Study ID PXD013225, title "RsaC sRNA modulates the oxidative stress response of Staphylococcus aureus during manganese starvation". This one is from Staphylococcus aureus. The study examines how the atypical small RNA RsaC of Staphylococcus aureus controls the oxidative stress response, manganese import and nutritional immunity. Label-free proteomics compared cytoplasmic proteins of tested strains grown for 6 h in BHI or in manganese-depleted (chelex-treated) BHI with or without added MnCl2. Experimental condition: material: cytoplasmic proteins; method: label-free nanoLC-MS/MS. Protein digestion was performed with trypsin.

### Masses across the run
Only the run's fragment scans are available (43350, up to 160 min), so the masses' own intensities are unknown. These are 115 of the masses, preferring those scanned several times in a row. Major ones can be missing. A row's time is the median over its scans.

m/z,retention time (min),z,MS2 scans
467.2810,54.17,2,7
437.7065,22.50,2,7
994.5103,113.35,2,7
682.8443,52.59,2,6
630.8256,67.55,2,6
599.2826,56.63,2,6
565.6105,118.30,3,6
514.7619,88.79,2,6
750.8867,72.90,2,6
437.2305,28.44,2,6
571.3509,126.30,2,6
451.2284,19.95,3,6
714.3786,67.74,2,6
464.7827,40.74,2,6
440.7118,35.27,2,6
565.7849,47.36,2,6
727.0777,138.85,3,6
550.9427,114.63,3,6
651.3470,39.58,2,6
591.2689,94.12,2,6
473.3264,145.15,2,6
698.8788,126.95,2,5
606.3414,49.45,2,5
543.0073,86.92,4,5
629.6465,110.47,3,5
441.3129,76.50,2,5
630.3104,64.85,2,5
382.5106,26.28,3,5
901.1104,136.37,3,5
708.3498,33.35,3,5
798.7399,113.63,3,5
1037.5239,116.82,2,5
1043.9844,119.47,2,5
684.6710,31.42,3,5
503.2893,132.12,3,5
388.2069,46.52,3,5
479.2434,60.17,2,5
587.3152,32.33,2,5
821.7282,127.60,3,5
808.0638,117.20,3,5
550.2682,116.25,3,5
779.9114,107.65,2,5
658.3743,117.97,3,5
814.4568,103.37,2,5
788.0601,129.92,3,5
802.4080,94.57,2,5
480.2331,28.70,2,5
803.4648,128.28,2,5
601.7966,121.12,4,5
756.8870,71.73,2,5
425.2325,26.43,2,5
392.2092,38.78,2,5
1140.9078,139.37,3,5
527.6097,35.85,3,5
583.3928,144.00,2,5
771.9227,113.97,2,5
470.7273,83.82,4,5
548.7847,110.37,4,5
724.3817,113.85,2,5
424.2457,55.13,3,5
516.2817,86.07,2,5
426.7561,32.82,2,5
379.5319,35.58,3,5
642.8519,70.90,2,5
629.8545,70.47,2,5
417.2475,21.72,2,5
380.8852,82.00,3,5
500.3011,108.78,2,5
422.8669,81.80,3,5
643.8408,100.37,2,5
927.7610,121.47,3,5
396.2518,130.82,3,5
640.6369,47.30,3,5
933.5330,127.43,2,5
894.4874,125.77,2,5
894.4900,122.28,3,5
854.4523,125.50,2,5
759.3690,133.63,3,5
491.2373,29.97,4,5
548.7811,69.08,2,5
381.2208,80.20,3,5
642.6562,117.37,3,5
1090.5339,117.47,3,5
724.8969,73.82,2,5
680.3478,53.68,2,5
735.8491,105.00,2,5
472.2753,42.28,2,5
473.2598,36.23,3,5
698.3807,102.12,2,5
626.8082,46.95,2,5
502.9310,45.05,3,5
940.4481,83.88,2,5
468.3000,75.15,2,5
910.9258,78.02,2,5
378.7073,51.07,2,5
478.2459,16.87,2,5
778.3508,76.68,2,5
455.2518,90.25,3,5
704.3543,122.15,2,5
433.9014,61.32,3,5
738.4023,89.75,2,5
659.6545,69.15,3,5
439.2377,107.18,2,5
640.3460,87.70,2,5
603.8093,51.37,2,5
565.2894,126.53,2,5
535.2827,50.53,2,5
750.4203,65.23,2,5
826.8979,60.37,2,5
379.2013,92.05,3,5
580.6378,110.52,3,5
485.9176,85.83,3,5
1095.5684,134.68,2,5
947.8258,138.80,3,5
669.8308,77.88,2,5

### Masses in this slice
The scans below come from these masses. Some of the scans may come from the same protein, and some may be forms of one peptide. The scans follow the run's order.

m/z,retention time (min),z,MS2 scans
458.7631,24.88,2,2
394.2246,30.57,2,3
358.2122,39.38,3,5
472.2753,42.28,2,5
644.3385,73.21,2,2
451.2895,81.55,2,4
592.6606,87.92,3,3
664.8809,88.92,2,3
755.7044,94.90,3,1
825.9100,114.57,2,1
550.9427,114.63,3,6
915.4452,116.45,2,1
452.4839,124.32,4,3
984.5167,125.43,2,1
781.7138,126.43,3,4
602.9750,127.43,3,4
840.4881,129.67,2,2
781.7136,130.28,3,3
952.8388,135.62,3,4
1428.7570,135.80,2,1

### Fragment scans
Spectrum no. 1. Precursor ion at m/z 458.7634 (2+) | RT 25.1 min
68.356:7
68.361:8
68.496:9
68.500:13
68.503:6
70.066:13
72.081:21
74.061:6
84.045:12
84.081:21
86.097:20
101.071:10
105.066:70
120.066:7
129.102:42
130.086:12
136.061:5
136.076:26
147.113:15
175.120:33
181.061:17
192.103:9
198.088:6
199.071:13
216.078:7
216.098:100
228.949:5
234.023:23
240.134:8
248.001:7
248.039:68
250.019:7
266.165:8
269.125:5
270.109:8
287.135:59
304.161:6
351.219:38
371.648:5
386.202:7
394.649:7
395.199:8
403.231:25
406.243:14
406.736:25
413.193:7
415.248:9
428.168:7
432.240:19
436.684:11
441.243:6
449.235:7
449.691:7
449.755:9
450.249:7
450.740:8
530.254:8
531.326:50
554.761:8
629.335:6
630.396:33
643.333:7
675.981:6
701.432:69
Peaks accounted for:
- y1, 175.120
- y2, 304.161
- y3, 403.231
- y4, 531.326
- y4^2, 266.165
- y5, 630.396
- y6, 701.432
- y6^2, 351.219
- y7^2, 415.248
- b2, 216.098
- b3, 287.135
- b4, 386.202
- y7-H2O^2, 406.243
- y7-NH3^2, 406.736
- b2-H2O, 198.088
- b2-NH3, 199.071
- b3-H2O, 269.125
- b3-NH3, 270.109
- precursor-H2O^2, 449.755
- precursor-NH3^2, 450.249
- immonium V, 72.081
- immonium E-H2O, 84.045
- immonium K-NH3, 84.081
- immonium Q, 101.071
Assignment: SQAVKVER
How sure: 99%

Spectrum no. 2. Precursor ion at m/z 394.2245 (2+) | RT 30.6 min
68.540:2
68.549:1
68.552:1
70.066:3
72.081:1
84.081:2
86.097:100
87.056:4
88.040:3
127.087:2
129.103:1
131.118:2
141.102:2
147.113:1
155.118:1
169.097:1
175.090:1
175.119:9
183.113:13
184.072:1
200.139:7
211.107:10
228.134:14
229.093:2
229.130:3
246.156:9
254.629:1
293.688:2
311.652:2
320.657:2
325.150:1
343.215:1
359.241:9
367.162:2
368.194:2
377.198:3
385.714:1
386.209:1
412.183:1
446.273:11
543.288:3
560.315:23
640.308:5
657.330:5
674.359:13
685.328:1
Peaks accounted for:
- y1, 175.119
- y2, 246.156
- y3, 359.241
- y4, 446.273
- y5, 560.315
- y6, 674.359
- b2, 228.134
- y2-NH3, 229.130
- y5-NH3, 543.288
- y6-NH3, 657.330
- b2-NH3, 211.107
- b3-NH3, 325.150
- b4-NH3, 412.183
- a2, 200.139
- precursor-NH3^2, 385.714
- internal NN, 229.093
- immonium L/I, 86.097
- immonium N, 87.056
Assignment: LNNSLAR
How sure: 99%

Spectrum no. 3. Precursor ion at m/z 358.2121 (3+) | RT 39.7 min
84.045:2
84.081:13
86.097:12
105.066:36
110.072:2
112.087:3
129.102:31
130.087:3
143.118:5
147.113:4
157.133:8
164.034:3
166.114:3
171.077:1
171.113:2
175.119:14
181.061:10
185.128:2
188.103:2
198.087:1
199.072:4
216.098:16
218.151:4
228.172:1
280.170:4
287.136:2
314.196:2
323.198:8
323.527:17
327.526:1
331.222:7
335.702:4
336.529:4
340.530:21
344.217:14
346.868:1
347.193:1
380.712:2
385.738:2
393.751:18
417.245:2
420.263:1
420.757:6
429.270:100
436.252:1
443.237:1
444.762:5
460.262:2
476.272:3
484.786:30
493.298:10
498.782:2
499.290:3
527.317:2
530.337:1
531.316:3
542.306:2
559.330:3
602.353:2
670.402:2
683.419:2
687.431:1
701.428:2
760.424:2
Relative to scan 1, this peptide measures about 156.10 Da heavier. The peaks in common include that scan's b2, b3 and y1. Shifted by that mass, divided by the ion's charge: that scan's y2 to 460.262 (y3 here), y3 to 559.330 (y4 here), y4 to 687.431 (y5 here), y4^2 to 344.217 (y5^2 here), y6^2 to 429.270 (y7^2 here).
Peaks accounted for:
- y1, 175.119
- y2, 331.222
- y2^2, 166.114
- y3, 460.262
- y4, 559.330
- y4^2, 280.170
- y5, 687.431
- y5^2, 344.217
- y6^2, 393.751
- y7^2, 429.270
- y8^2, 493.298
- b2, 216.098
- b3, 287.136
- y2-NH3, 314.196
- y3-NH3, 443.237
- y4-NH3, 542.306
- y5-NH3, 670.402
- y5-NH3^2, 335.702
- y7-H2O^2, 420.263
- y7-NH3^2, 420.757
- y8-NH3^2, 484.786
- b2-H2O, 198.087
- b2-NH3, 199.072
- a2, 188.103
- internal AV-CO, 143.118
- internal AV, 171.113
- internal VK, 228.172
- immonium E-H2O, 84.045
- immonium K-NH3, 84.081
- immonium R-NH3, 112.087
Assignment: SQAVKVERR
How sure: 99%

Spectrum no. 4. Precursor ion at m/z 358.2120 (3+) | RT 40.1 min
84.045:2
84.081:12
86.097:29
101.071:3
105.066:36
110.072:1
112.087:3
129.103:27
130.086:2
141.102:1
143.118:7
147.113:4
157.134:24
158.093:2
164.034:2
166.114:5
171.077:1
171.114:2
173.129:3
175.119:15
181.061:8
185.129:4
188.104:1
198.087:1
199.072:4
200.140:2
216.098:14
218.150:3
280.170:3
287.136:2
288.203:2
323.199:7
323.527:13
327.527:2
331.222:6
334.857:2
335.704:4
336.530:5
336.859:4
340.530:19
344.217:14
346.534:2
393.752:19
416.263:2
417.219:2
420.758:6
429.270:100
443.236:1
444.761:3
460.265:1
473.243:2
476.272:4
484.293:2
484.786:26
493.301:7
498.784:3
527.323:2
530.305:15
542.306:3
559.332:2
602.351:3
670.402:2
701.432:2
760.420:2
Same precursor as scan 3 and at about the same time. The peaks in common include that scan's y2^2, y3, y4, y4^2, y5^2, y6^2, y7^2 and y8^2.
Peaks accounted for:
- y1, 175.119
- y2, 331.222
- y2^2, 166.114
- y3, 460.265
- y4, 559.332
- y4^2, 280.170
- y5^2, 344.217
- y6^2, 393.752
- y7^2, 429.270
- y8^2, 493.301
- b2, 216.098
- b3, 287.136
- y1-NH3, 158.093
- y3-NH3, 443.236
- y4-NH3, 542.306
- y5-NH3, 670.402
- y5-NH3^2, 335.704
- y7-NH3^2, 420.758
- y8-H2O^2, 484.293
- y8-NH3^2, 484.786
- b2-H2O, 198.087
- b2-NH3, 199.072
- a2, 188.104
- internal AV-CO, 143.118
- internal AV, 171.114
- immonium E-H2O, 84.045
- immonium K-NH3, 84.081
- immonium Q, 101.071
- immonium R-NH3, 112.087
Assignment: SQAVKVERR
How sure: 99%

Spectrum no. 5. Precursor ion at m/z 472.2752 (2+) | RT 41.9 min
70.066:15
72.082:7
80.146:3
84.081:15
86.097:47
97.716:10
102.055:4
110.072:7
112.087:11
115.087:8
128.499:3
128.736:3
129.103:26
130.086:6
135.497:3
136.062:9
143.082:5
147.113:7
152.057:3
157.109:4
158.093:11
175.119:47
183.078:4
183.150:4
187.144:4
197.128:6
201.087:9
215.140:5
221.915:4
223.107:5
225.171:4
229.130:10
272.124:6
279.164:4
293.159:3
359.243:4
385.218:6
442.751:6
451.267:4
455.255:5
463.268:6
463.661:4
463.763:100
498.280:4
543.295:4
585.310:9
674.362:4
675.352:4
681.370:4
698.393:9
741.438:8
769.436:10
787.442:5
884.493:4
Relative to scan 2, this peptide measures about 156.10 Da heavier. Recurring here: that scan's y1, y3 and y6.
Peaks accounted for:
- y1, 175.119
- y3, 359.243
- y6, 674.362
- y7, 787.442
- b4, 498.280
- b5, 585.310
- b5^2, 293.159
- b6, 698.393
- b7, 769.436
- b7^2, 385.218
- y1-H2O, 157.109
- y1-NH3, 158.093
- y2-NH3, 229.130
- y5-NH3, 543.295
- b6-NH3, 681.370
- a7, 741.438
- precursor-H2O^2, 463.268
- precursor-NH3^2, 463.763
- immonium L/I, 86.097
- immonium R-NH3, 112.087
Assignment: RLNNSLAR
How sure: 99%

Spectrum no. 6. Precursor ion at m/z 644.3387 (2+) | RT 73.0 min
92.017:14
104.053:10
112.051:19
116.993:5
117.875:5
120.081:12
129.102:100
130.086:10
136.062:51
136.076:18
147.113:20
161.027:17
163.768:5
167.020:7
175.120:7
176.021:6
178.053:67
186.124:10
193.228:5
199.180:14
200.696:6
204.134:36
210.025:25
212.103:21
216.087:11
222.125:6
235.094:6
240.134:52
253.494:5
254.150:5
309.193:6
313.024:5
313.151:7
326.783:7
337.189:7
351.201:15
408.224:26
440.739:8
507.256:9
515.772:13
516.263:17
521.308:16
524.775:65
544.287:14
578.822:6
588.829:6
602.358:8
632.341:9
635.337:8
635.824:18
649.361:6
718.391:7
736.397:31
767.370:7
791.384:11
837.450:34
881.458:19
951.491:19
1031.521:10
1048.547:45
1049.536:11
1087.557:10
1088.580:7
Peaks accounted for:
- y1, 147.113
- y2, 204.134
- y3, 351.201
- y4, 408.224
- y5, 521.308
- y6, 649.361
- y7, 736.397
- y8, 837.450
- y9, 951.491
- y10, 1048.547
- y10^2, 524.775
- y11^2, 588.829
- b2, 240.134
- b3, 337.189
- b7, 767.370
- y1-H2O, 129.102
- y1-NH3, 130.086
- y2-H2O, 186.124
- y6-NH3, 632.341
- y7-H2O, 718.391
- y10-NH3, 1031.521
- y10-H2O^2, 515.772
- y10-NH3^2, 516.263
- b2-H2O, 222.125
- a3, 309.193
- precursor-H2O^2, 635.337
- precursor-NH3^2, 635.824
- internal PN, 212.103
- internal PNT, 313.151
- immonium F, 120.081
Assignment: (-17.03)-QKPNTSQLGFGK
How sure: 99%

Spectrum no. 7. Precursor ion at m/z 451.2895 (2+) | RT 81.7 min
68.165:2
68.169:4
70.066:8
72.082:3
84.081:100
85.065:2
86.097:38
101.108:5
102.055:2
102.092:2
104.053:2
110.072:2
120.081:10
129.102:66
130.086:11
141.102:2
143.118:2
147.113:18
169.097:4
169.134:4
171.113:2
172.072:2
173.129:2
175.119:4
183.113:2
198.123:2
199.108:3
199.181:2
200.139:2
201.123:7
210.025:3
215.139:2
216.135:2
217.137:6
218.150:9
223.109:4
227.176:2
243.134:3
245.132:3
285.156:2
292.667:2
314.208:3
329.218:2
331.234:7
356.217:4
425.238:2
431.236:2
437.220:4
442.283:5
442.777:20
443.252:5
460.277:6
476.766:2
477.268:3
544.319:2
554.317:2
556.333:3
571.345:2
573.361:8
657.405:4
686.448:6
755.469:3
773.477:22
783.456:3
Peaks accounted for:
- y1, 147.113
- y2, 218.150
- y3, 331.234
- y4, 460.277
- y5, 573.361
- y6, 686.448
- y7, 773.477
- b2, 216.135
- b3, 329.218
- b5, 571.345
- b7, 755.469
- y1-H2O, 129.102
- y1-NH3, 130.086
- y2-H2O, 200.139
- y2-NH3, 201.123
- y3-NH3, 314.208
- y4-NH3, 443.252
- y5-NH3, 556.333
- b2-H2O, 198.123
- b2-NH3, 199.108
- b5-NH3, 554.317
- a1, 101.108
- precursor-H2O^2, 442.283
- precursor-NH3^2, 442.777
- internal II-CO, 199.181
- internal IE-CO, 215.139
- internal II, 227.176
- internal IE, 243.134
- internal IIE, 356.217
- immonium K-NH3, 84.081
- immonium L/I, 86.097
- immonium E, 102.055
Assignment: KSIIELAK
How sure: 99%

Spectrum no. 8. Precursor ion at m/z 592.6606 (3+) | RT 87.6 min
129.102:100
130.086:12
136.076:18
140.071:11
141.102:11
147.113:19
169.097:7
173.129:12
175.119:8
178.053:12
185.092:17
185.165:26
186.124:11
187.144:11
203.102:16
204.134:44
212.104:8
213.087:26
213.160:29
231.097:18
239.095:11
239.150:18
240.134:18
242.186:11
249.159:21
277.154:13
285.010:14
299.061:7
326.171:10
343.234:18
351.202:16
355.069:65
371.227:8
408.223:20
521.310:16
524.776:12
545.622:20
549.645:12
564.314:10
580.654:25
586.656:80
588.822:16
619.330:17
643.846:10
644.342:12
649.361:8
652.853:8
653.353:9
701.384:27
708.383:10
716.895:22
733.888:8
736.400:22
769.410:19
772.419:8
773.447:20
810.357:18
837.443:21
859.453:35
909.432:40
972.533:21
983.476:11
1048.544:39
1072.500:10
Relative to scan 6, the neutral mass is about 488.30 Da heavier. Recurring here: scan 6's y4, y5, y6, y7, y8, y10, y10^2 and y11^2.
Peaks accounted for:
- y1, 147.113
- y2, 204.134
- y3, 351.202
- y4, 408.223
- y5, 521.310
- y6, 649.361
- y7, 736.400
- y8, 837.443
- y10, 1048.544
- y10^2, 524.776
- y11^2, 588.822
- y12^2, 652.853
- y13^2, 716.895
- y14^2, 773.447
- y15^3, 549.645
- b2, 231.097
- b10^2, 564.314
- y1-H2O, 129.102
- y1-NH3, 130.086
- y2-H2O, 186.124
- y12-H2O^2, 643.846
- y12-NH3^2, 644.342
- y13-NH3^2, 708.383
- b2-H2O, 213.087
- b3-H2O, 326.171
- b11-H2O^2, 619.330
- a2, 203.102
- precursor-H2O^3, 586.656
- internal PN, 212.104
- internal LK, 242.186
- internal TLK, 343.234
- y12^2 isotope, 653.353
Assignment: ETLKQKPNTSQLGFGK
How sure: 99%

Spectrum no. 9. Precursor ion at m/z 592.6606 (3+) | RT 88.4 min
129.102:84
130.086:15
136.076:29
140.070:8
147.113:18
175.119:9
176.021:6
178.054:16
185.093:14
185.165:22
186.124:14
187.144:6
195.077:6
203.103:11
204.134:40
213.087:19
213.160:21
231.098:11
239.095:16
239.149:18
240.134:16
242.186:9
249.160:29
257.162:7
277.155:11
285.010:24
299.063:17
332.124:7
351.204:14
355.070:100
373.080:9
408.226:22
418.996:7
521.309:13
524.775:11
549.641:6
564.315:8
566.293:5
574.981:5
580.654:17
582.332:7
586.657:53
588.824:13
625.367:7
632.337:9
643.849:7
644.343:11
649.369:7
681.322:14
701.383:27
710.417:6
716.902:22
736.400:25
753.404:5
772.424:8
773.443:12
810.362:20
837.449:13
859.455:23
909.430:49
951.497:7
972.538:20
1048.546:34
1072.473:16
Same precursor as scan 8. Recurring here: scan 8's y6, y7, y8, y10, y10^2, y11^2, y13^2 and y14^2.
Peaks accounted for:
- y1, 147.113
- y2, 204.134
- y3, 351.204
- y4, 408.226
- y5, 521.309
- y6, 649.369
- y7, 736.400
- y8, 837.449
- y9, 951.497
- y10, 1048.546
- y10^2, 524.775
- y11^2, 588.824
- y13^2, 716.902
- y14^2, 773.443
- b2, 231.098
- y1-H2O, 129.102
- y1-NH3, 130.086
- y2-H2O, 186.124
- y6-NH3, 632.337
- y12-H2O^2, 643.849
- y12-NH3^2, 644.343
- b2-H2O, 213.087
- b5-H2O, 582.332
- b6-H2O, 710.417
- a2, 203.103
- precursor-H2O^3, 586.657
Assignment: ETLKQKPNTSQLGFGK
How sure: 99%

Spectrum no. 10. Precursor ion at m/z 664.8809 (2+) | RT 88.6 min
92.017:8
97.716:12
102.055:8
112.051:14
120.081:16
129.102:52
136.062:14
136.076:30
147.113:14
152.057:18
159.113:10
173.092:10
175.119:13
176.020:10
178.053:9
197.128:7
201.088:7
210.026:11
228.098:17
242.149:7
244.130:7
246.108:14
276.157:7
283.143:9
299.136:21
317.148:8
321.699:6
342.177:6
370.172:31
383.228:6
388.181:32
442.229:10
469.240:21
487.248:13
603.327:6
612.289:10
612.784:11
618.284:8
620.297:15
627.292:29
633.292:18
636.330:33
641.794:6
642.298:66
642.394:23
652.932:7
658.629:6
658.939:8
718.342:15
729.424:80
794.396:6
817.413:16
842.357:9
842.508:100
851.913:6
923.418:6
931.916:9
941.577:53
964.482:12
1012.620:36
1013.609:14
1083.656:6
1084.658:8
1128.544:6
Peaks accounted for:
- y1, 175.119
- y6, 642.394
- y7, 729.424
- y8, 842.508
- y9, 941.577
- y10, 1012.620
- y11, 1083.656
- b3, 246.108
- b4, 317.148
- b5, 388.181
- b6, 487.248
- b3-H2O, 228.098
- b4-H2O, 299.136
- b5-H2O, 370.172
- b6-H2O, 469.240
- internal TA, 173.092
- internal PV, 197.128
- internal AAV, 242.149
- internal TAA, 244.130
- y11 isotope, 1084.658
Assignment: SGTAAVISPVGTLR
How sure: 99%

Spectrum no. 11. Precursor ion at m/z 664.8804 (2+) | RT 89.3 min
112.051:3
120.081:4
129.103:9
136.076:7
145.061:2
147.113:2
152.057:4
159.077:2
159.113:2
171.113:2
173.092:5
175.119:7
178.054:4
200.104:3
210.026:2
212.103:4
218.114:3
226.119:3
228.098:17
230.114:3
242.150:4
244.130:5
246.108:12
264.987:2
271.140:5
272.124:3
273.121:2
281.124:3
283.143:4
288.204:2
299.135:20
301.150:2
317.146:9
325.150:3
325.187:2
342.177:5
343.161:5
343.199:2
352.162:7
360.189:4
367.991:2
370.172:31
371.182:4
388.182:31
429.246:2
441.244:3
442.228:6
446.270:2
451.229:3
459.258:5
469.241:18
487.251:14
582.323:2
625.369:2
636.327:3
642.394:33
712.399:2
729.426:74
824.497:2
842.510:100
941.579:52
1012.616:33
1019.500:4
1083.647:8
The same precursor as scan 10. Shared peaks include scan 10's b6, y1, y6, y7, y8, y9, y10 and y11.
Peaks accounted for:
- y1, 175.119
- y2, 288.204
- y4, 446.270
- y6, 642.394
- y7, 729.426
- y8, 842.510
- y9, 941.579
- y10, 1012.616
- y11, 1083.647
- b2, 145.061
- b3, 246.108
- b4, 317.146
- b5, 388.182
- b6, 487.251
- y4-NH3, 429.246
- y6-NH3, 625.369
- y7-NH3, 712.399
- y8-H2O, 824.497
- b3-H2O, 228.098
- b4-H2O, 299.135
- b5-H2O, 370.172
- b6-H2O, 469.241
- b7-H2O, 582.323
- a3, 218.114
- a5, 360.189
- a6, 459.258
- internal GT, 159.077
- internal AV, 171.113
- internal TA, 173.092
- internal GTA-H2O, 212.103
- internal TAA-H2O, 226.119
- internal GTA, 230.114
- internal AAV, 242.150
- internal TAA, 244.130
- internal GTAA, 301.150
- internal TAAV, 343.199
Assignment: SGTAAVISPVGTLR
How sure: 99%

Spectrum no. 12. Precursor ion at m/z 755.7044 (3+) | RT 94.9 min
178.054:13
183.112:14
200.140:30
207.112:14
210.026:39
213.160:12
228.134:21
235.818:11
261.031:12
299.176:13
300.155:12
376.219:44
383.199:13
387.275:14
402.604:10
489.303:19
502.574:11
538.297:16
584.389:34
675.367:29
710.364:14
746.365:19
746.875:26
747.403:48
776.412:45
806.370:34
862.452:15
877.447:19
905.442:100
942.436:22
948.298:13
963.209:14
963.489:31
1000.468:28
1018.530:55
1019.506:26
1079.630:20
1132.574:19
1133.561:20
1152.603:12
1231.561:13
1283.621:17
Peaks accounted for:
- y3, 376.219
- y4, 489.303
- y6, 675.367
- y7, 776.412
- y9, 1019.506
- y10, 1133.561
- b6, 806.370
- b7, 905.442
- b8, 1018.530
- b9, 1132.574
- a7, 877.447
- internal GEI, 300.155
Assignment: YEDREIVINNNETGEITQK
How sure: 99%

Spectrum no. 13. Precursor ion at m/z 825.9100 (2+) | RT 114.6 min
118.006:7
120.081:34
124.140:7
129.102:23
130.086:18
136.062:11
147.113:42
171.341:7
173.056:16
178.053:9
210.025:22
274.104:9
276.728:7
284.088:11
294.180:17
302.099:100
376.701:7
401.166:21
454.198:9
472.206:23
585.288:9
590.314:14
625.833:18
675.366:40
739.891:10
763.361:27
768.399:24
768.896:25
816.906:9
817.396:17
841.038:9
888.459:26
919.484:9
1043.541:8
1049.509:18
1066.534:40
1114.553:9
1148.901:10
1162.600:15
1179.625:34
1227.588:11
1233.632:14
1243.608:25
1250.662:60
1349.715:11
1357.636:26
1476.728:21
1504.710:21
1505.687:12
Peaks accounted for:
- y1, 147.113
- y2, 294.180
- y6, 763.361
- y8, 1066.534
- y9, 1179.625
- y9^2, 590.314
- y10, 1250.662
- y10^2, 625.833
- y11, 1349.715
- y11^2, 675.366
- y12^2, 739.891
- y13^2, 768.399
- b2, 173.056
- b3, 302.099
- b4, 401.166
- b5, 472.206
- b6, 585.288
- b8, 888.459
- b10, 1114.553
- b11, 1243.608
- b12, 1357.636
- b13, 1504.710
- y1-H2O, 129.102
- y1-NH3, 130.086
- y8-NH3, 1049.509
- y9-NH3, 1162.600
- y10-NH3, 1233.632
- b3-H2O, 284.088
- b5-H2O, 454.198
- a3, 274.104
- precursor-H2O^2, 816.906
- precursor-NH3^2, 817.396
- immonium F, 120.081
- y13^2 isotope, 768.896
Assignment: DGEVALFRPEENFK
How sure: 99%

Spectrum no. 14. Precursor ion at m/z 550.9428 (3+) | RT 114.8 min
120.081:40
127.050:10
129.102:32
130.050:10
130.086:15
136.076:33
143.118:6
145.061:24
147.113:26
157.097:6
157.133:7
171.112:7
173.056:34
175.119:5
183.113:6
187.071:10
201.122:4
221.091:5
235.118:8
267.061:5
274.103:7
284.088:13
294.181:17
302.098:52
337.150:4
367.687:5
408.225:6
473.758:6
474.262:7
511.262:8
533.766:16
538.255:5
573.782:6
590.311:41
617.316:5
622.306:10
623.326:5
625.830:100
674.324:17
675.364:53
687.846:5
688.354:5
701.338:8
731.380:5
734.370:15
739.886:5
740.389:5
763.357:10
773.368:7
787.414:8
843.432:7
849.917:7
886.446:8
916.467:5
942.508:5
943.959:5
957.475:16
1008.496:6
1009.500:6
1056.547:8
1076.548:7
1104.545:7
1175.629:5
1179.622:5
Same neutral mass as scan 13, at another charge and at about the same time. The peaks in common include that scan's y1, y2, y6, y9, y9^2, y10^2, y11^2 and y12^2.
Peaks accounted for:
- y1, 147.113
- y2, 294.181
- y3, 408.225
- y6, 763.357
- y8^2, 533.766
- y9, 1179.622
- y9^2, 590.311
- y10^2, 625.830
- y11^2, 675.364
- y12^2, 739.886
- b2, 173.056
- b3, 302.098
- b11^2, 622.306
- y1-H2O, 129.102
- y1-NH3, 130.086
- y10-NH3^2, 617.316
- b3-H2O, 284.088
- a2, 145.061
- a3, 274.103
- internal VA-CO, 143.118
- internal VA, 171.112
- internal GE, 187.071
- immonium F, 120.081
- y12^2 isotope, 740.389
Assignment: DGEVALFRPEENFK
How sure: 99%

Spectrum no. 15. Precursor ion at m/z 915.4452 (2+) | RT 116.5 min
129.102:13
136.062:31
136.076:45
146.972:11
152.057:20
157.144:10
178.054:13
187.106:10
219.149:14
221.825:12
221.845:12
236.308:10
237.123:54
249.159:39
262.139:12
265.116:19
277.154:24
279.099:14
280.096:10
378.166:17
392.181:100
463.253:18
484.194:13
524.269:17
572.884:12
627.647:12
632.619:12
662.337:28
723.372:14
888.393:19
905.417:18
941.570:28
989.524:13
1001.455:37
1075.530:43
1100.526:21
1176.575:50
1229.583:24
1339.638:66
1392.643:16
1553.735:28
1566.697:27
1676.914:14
Peaks accounted for:
- y2, 262.139
- y6, 662.337
- y8, 905.417
- y10, 1075.530
- y11, 1176.575
- y12, 1339.638
- y14, 1553.735
- b2, 277.154
- b3, 392.181
- y1-H2O, 129.102
- y8-NH3, 888.393
- a2, 249.159
- internal YT-CO, 237.123
- internal YT, 265.116
- internal YD, 279.099
- internal YDV, 378.166
- immonium Y, 136.076
Assignment: LYDVYTGIQN(+0.98)GTLEDK
How sure: 99%

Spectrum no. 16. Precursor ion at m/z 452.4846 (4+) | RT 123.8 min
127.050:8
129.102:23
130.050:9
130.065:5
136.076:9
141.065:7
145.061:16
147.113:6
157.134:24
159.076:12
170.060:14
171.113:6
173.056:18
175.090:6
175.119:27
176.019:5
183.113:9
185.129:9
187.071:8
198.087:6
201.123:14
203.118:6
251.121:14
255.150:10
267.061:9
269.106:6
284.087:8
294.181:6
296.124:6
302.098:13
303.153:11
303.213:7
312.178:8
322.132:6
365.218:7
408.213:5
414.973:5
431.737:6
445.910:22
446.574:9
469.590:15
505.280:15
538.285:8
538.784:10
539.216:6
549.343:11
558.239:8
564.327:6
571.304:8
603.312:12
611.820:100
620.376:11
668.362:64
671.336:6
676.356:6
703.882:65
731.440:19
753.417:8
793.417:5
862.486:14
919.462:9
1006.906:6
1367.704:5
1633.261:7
Against scan 14, the neutral mass is about 156.10 Da heavier. Recurring here: that scan's b2 and b3. Shifted by that mass, divided by the ion's charge: that scan's y1 to 303.213 (y2 here), y3 to 564.327 (y4 here), y6 to 919.462 (y7 here), y8^2 to 611.820 (y9^2 here), y9^2 to 668.362 (y10^2 here).
Peaks accounted for:
- y1, 175.119
- y2, 303.213
- y4, 564.327
- y7, 919.462
- y8^2, 538.285
- y9^2, 611.820
- y9^3, 408.213
- y10^2, 668.362
- y10^3, 445.910
- y11^2, 703.882
- y11^3, 469.590
- y12^2, 753.417
- b2, 173.056
- b3, 302.098
- y9-NH3^2, 603.312
- b3-H2O, 284.087
- a2, 145.061
- internal AL-CO, 157.134
- internal GE-CO, 159.076
- internal VA, 171.113
- internal AL, 185.129
- internal GE, 187.071
- y8^2 isotope, 538.784
Assignment: DGEVALFRPEENFKR
How sure: 99%

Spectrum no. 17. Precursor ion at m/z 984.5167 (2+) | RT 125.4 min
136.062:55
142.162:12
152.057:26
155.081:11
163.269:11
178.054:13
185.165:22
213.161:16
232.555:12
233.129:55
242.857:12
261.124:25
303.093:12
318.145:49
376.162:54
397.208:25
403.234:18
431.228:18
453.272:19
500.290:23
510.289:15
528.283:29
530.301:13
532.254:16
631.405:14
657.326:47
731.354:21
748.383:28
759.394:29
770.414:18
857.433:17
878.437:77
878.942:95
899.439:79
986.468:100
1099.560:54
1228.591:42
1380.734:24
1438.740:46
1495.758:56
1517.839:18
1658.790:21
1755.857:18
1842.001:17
Peaks accounted for:
- y3, 376.162
- y5, 532.254
- y7, 731.354
- y9, 899.439
- y10, 986.468
- y11, 1099.560
- y12, 1228.591
- y14, 1438.740
- y15, 1495.758
- y15^2, 748.383
- y16, 1658.790
- y17, 1755.857
- y17^2, 878.437
- b2, 213.161
- b5, 530.301
- a2, 185.165
- internal GP, 155.081
- internal PY-CO, 233.129
- internal PY, 261.124
- internal PYG, 318.145
- internal GPIE, 397.208
- internal YGPI, 431.228
- internal PIEI, 453.272
- internal PYGPI, 528.283
- internal PYGPIE, 657.326
- y17^2 isotope, 878.942
Assignment: IVPYGPIEISPAAQGVHYG
How sure: 99%

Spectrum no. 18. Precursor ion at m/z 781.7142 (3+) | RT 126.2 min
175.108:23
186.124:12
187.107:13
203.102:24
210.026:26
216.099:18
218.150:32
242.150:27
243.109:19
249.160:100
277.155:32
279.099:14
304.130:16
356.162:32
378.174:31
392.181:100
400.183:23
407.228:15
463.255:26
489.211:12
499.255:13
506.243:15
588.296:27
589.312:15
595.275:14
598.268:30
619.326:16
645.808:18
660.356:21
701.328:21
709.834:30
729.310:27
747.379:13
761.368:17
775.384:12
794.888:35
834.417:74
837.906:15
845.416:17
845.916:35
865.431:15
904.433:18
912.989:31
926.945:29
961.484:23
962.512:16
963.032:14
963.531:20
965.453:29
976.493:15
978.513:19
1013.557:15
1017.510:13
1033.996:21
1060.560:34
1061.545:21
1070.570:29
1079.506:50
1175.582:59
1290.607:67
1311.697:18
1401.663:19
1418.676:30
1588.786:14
Against scan 15, the neutral mass is about 513.24 Da heavier. Shared peaks include that scan's b2 and b3. Moved by the same mass: that scan's y2 to 775.384 (y6 here), y6 to 1175.582 (y10 here), y8 to 1418.676 (y12 here), y10 to 1588.786 (y14 here).
Peaks accounted for:
- y5, 660.356
- y6, 775.384
- y7, 904.433
- y8, 1017.510
- y10, 1175.582
- y10^2, 588.296
- y11, 1290.607
- y11^2, 645.808
- y12, 1418.676
- y12^2, 709.834
- y14, 1588.786
- y14^2, 794.888
- y15^2, 845.416
- y16^2, 926.945
- y17^2, 976.493
- y18^2, 1033.996
- b2, 277.155
- b3, 392.181
- y12-NH3, 1401.663
- y12-NH3^2, 701.328
- a2, 249.160
- internal IQ, 242.150
- internal YD, 279.099
Assignment: LYDVYTGIQN(+0.98)GTLEDKNGWR
How sure: 99%

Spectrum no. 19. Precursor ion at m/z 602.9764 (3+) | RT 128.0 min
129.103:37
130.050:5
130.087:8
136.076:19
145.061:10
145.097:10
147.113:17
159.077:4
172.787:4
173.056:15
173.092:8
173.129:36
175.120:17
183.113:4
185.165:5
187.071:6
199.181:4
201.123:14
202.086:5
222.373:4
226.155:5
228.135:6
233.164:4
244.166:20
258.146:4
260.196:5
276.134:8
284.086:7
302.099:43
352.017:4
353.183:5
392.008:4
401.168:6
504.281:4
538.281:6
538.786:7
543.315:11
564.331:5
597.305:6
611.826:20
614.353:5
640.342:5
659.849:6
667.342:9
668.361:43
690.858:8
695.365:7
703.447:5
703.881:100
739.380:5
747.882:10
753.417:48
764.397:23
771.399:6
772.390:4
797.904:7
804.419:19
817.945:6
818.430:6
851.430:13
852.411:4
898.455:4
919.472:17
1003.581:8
Same neutral mass as scan 16, at another charge, but 4 min later. The peaks in common include scan 16's y1, y4, y7, y8^2, y9^2, y10^2, y11^2 and y12^2.
Peaks accounted for:
- y1, 175.120
- y4, 564.331
- y7, 919.472
- y8^2, 538.281
- y9^2, 611.826
- y10^2, 668.361
- y11^2, 703.881
- y12^2, 753.417
- y13^2, 817.945
- b2, 173.056
- b3, 302.099
- b4, 401.168
- y10-NH3^2, 659.849
- y11-NH3^2, 695.365
- b3-H2O, 284.086
- a2, 145.061
- precursor-NH3^3, 597.305
- internal GE-CO, 159.077
- internal GE, 187.071
- y8^2 isotope, 538.786
Assignment: DGEVALFRPEENFKR
How sure: 99%

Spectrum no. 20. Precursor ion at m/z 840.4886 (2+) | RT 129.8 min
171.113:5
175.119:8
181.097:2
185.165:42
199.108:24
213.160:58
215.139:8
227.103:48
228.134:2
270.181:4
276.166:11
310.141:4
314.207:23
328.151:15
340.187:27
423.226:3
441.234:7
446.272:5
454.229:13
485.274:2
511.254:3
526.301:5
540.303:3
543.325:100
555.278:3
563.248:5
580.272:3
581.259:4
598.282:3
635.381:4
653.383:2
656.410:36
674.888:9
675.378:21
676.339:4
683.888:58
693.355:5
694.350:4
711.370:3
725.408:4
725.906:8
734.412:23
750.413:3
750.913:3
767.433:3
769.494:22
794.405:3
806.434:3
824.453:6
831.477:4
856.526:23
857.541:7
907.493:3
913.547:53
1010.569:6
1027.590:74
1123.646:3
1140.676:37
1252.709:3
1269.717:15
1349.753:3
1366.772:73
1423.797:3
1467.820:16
Peaks accounted for:
- y1, 175.119
- y2, 276.166
- y4, 446.272
- y5, 543.325
- y6, 656.410
- y7, 769.494
- y8, 856.526
- y9, 913.547
- y10, 1027.590
- y11, 1140.676
- y12, 1269.717
- y13, 1366.772
- y13^2, 683.888
- y14, 1467.820
- y14^2, 734.412
- b2, 213.160
- b3, 314.207
- b5, 540.303
- b6, 653.383
- b7, 767.433
- b8, 824.453
- y5-NH3, 526.301
- y10-NH3, 1010.569
- y11-NH3, 1123.646
- y13-NH3, 1349.753
- y13-H2O^2, 674.888
- y13-NH3^2, 675.378
- y14-H2O^2, 725.408
- y14-NH3^2, 725.906
- b6-H2O, 635.381
- b8-H2O, 806.434
- a2, 185.165
- precursor-H2O^2, 831.477
- internal GI, 171.113
- internal TP-H2O, 181.097
- internal TP, 199.108
- internal IT, 215.139
- internal PE, 227.103
- internal LN, 228.134
- internal TPE-H2O, 310.141
- internal TPE, 328.151
- internal PEL, 340.187
- internal ITPE, 441.234
- internal PELN, 454.229
- internal PELNG, 511.254
- internal PELNGS, 598.282
Assignment: VITPELNGSILPGITR
How sure: 99%

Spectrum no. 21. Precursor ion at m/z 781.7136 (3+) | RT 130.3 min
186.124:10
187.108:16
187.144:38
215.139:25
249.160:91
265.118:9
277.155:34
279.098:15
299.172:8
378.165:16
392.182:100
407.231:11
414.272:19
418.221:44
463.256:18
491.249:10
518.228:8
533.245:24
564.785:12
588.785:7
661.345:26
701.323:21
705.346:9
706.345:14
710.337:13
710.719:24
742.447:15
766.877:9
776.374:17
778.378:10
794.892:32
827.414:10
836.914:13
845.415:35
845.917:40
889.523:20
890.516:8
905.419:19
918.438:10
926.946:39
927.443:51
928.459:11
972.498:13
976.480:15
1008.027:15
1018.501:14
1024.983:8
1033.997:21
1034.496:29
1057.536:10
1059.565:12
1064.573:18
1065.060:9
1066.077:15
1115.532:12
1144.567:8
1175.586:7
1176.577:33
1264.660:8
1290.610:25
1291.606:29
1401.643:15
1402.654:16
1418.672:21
Same precursor as scan 18, but 4 min later. A modification may sit on another residue here, which would move the fragments between the two sites. The peaks in common include that scan's b3, y11, y12, y14^2, y15^2, y16^2, y17^2 and y18^2.
Peaks accounted for:
- y3, 418.221
- y4, 533.245
- y5, 661.345
- y6, 776.374
- y7, 905.419
- y8, 1018.501
- y10, 1176.577
- y10^2, 588.785
- y11, 1290.610
- y12, 1418.672
- y14^2, 794.892
- y15^2, 845.415
- y16^2, 926.946
- y17^2, 976.480
- y18^2, 1033.997
- y19^2, 1115.532
- b2, 277.155
- b3, 392.182
- b4, 491.249
- y12-NH3, 1401.643
- y12-NH3^2, 701.323
- y15-NH3^2, 836.914
- y16-NH3^2, 918.438
- y18-H2O^2, 1024.983
- a2, 249.160
- a4, 463.256
- internal TL-CO, 187.144
- internal TL, 215.139
- internal YT, 265.118
- internal YD, 279.098
- internal GIQ, 299.172
- internal YDV, 378.165
- y15^2 isotope, 845.917
- y16^2 isotope, 927.443
- y18^2 isotope, 1034.496
- y11 isotope, 1291.606
- y12-NH3 isotope, 1402.654
Assignment: LYDVYTGIQNGTLEDKN(+0.98)GWR
How sure: 99%

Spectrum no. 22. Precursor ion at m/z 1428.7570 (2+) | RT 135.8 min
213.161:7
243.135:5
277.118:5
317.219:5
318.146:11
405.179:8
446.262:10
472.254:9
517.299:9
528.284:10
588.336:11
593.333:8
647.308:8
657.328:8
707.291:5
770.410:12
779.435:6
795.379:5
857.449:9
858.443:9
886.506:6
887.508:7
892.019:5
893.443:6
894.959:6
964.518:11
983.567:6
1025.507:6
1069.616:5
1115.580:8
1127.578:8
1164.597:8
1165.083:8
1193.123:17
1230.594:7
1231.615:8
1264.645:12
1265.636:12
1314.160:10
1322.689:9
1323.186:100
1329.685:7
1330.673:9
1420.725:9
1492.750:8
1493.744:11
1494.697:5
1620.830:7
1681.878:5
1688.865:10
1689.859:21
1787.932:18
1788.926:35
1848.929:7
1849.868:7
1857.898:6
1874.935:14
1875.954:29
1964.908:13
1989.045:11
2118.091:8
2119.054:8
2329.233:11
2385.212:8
Against scan 17, this peptide measures about 888.48 Da heavier. Recurring here: scan 17's b2. Moved by the same mass, divided by the ion's charge: scan 17's y3 to 1264.645 (y11 here), y5 to 1420.725 (y13 here), y9 to 1787.932 (y17 here), y10 to 1874.935 (y18 here), y17^2 to 1322.689 (y25^2 here).
Peaks accounted for:
- y3, 317.219
- y4, 446.262
- y5, 593.333
- y7, 779.435
- y9, 964.518
- y10, 1127.578
- y11, 1264.645
- y13, 1420.725
- y17, 1787.932
- y18, 1874.935
- y21^2, 1115.580
- y25^2, 1322.689
- b2, 213.161
- b10, 1069.616
- y18-NH3, 1857.898
- y24-NH3^2, 1265.636
- y25-NH3^2, 1314.160
- b18-NH3, 1875.954
- internal PYG, 318.146
- internal PYGPI, 528.284
- internal PYGPIE, 657.328
- y17 isotope, 1788.926
Assignment: IVPYGPIEISPAAQGVHYGQSVFEGLK
How sure: 90%

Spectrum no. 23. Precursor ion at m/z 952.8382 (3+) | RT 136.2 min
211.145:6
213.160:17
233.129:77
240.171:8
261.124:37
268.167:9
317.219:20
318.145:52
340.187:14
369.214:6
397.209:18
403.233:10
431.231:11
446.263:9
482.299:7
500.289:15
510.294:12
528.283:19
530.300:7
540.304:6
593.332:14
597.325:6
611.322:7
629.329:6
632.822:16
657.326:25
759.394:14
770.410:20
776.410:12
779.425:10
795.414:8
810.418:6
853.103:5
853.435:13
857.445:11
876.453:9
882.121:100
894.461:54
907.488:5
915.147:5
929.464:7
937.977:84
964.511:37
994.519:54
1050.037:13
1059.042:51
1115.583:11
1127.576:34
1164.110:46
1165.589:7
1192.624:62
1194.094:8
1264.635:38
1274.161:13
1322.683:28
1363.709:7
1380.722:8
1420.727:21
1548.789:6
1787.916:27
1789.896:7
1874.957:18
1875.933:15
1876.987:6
The same neutral mass as scan 22, at another charge and at about the same time. Shared peaks include that scan's y9, y10, y11, y13, y17, y18, y21^2 and y25^2.
Peaks accounted for:
- y3, 317.219
- y4, 446.263
- y5, 593.332
- y8, 907.488
- y9, 964.511
- y10, 1127.576
- y11, 1264.635
- y11^2, 632.822
- y12, 1363.709
- y13, 1420.727
- y14, 1548.789
- y15^2, 810.418
- y17, 1787.916
- y17^2, 894.461
- y18, 1874.957
- y18^2, 937.977
- y19^2, 994.519
- y20^2, 1059.042
- y21^2, 1115.583
- y22^2, 1164.110
- y23^2, 1192.624
- y24^2, 1274.161
- y25^2, 1322.683
- y25^3, 882.121
- y26^3, 915.147
- b2, 213.160
- b5, 530.300
- y18-NH3^2, 929.464
- y20-H2O^2, 1050.037
- internal PI, 211.145
- internal PY-CO, 233.129
- internal PY, 261.124
- internal GPI, 268.167
- internal PYG, 318.145
- internal PIE, 340.187
- internal ISPA, 369.214
- internal GPIE, 397.209
- internal YGPI, 431.231
- internal PYGPI, 528.283
- internal PIEIS, 540.304
- internal PYGPIE, 657.326
Assignment: IVPYGPIEISPAAQGVHYGQSVFEGLK
How sure: 99%

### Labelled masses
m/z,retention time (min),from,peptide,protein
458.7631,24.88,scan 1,SQAVKVER,ilvE
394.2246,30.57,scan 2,LNNSLAR,ilvE
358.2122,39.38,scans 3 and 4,SQAVKVERR,ilvE
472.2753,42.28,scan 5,RLNNSLAR,ilvE
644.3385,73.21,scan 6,(-17.03)-QKPNTSQLGFGK,ilvE
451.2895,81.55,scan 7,KSIIELAK,ilvE
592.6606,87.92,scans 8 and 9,ETLKQKPNTSQLGFGK,ilvE
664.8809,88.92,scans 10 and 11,SGTAAVISPVGTLR,ilvE
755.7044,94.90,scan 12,YEDREIVINNNETGEITQK,ilvE
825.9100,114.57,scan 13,DGEVALFRPEENFK,ilvE
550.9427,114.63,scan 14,DGEVALFRPEENFK,ilvE
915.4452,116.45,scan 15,LYDVYTGIQN(+0.98)GTLEDK,ilvE
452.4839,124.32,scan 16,DGEVALFRPEENFKR,ilvE
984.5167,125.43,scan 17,IVPYGPIEISPAAQGVHYG,ilvE
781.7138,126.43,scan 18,LYDVYTGIQN(+0.98)GTLEDKNGWR,ilvE
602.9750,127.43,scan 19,DGEVALFRPEENFKR,ilvE
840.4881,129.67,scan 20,VITPELNGSILPGITR,ilvE
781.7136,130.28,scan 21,LYDVYTGIQNGTLEDKN(+0.98)GWR,ilvE
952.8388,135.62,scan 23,IVPYGPIEISPAAQGVHYGQSVFEGLK,ilvE
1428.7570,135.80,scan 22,IVPYGPIEISPAAQGVHYGQSVFEGLK,ilvE

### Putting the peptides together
- Scans 1, 2, 3, 4, 5, 6, 7, 8, 9, 10, 11, 12, 13, 14, 15, 16, 17, 18, 19, 20, 21, 22 and 23: 16 peptides of Probable branched-chain-amino-acid aminotransferase (ilvE, P63512). These scans cover residues 2-26, 48-74, 79-100, 246-269 and 300-352 of its 358 residues.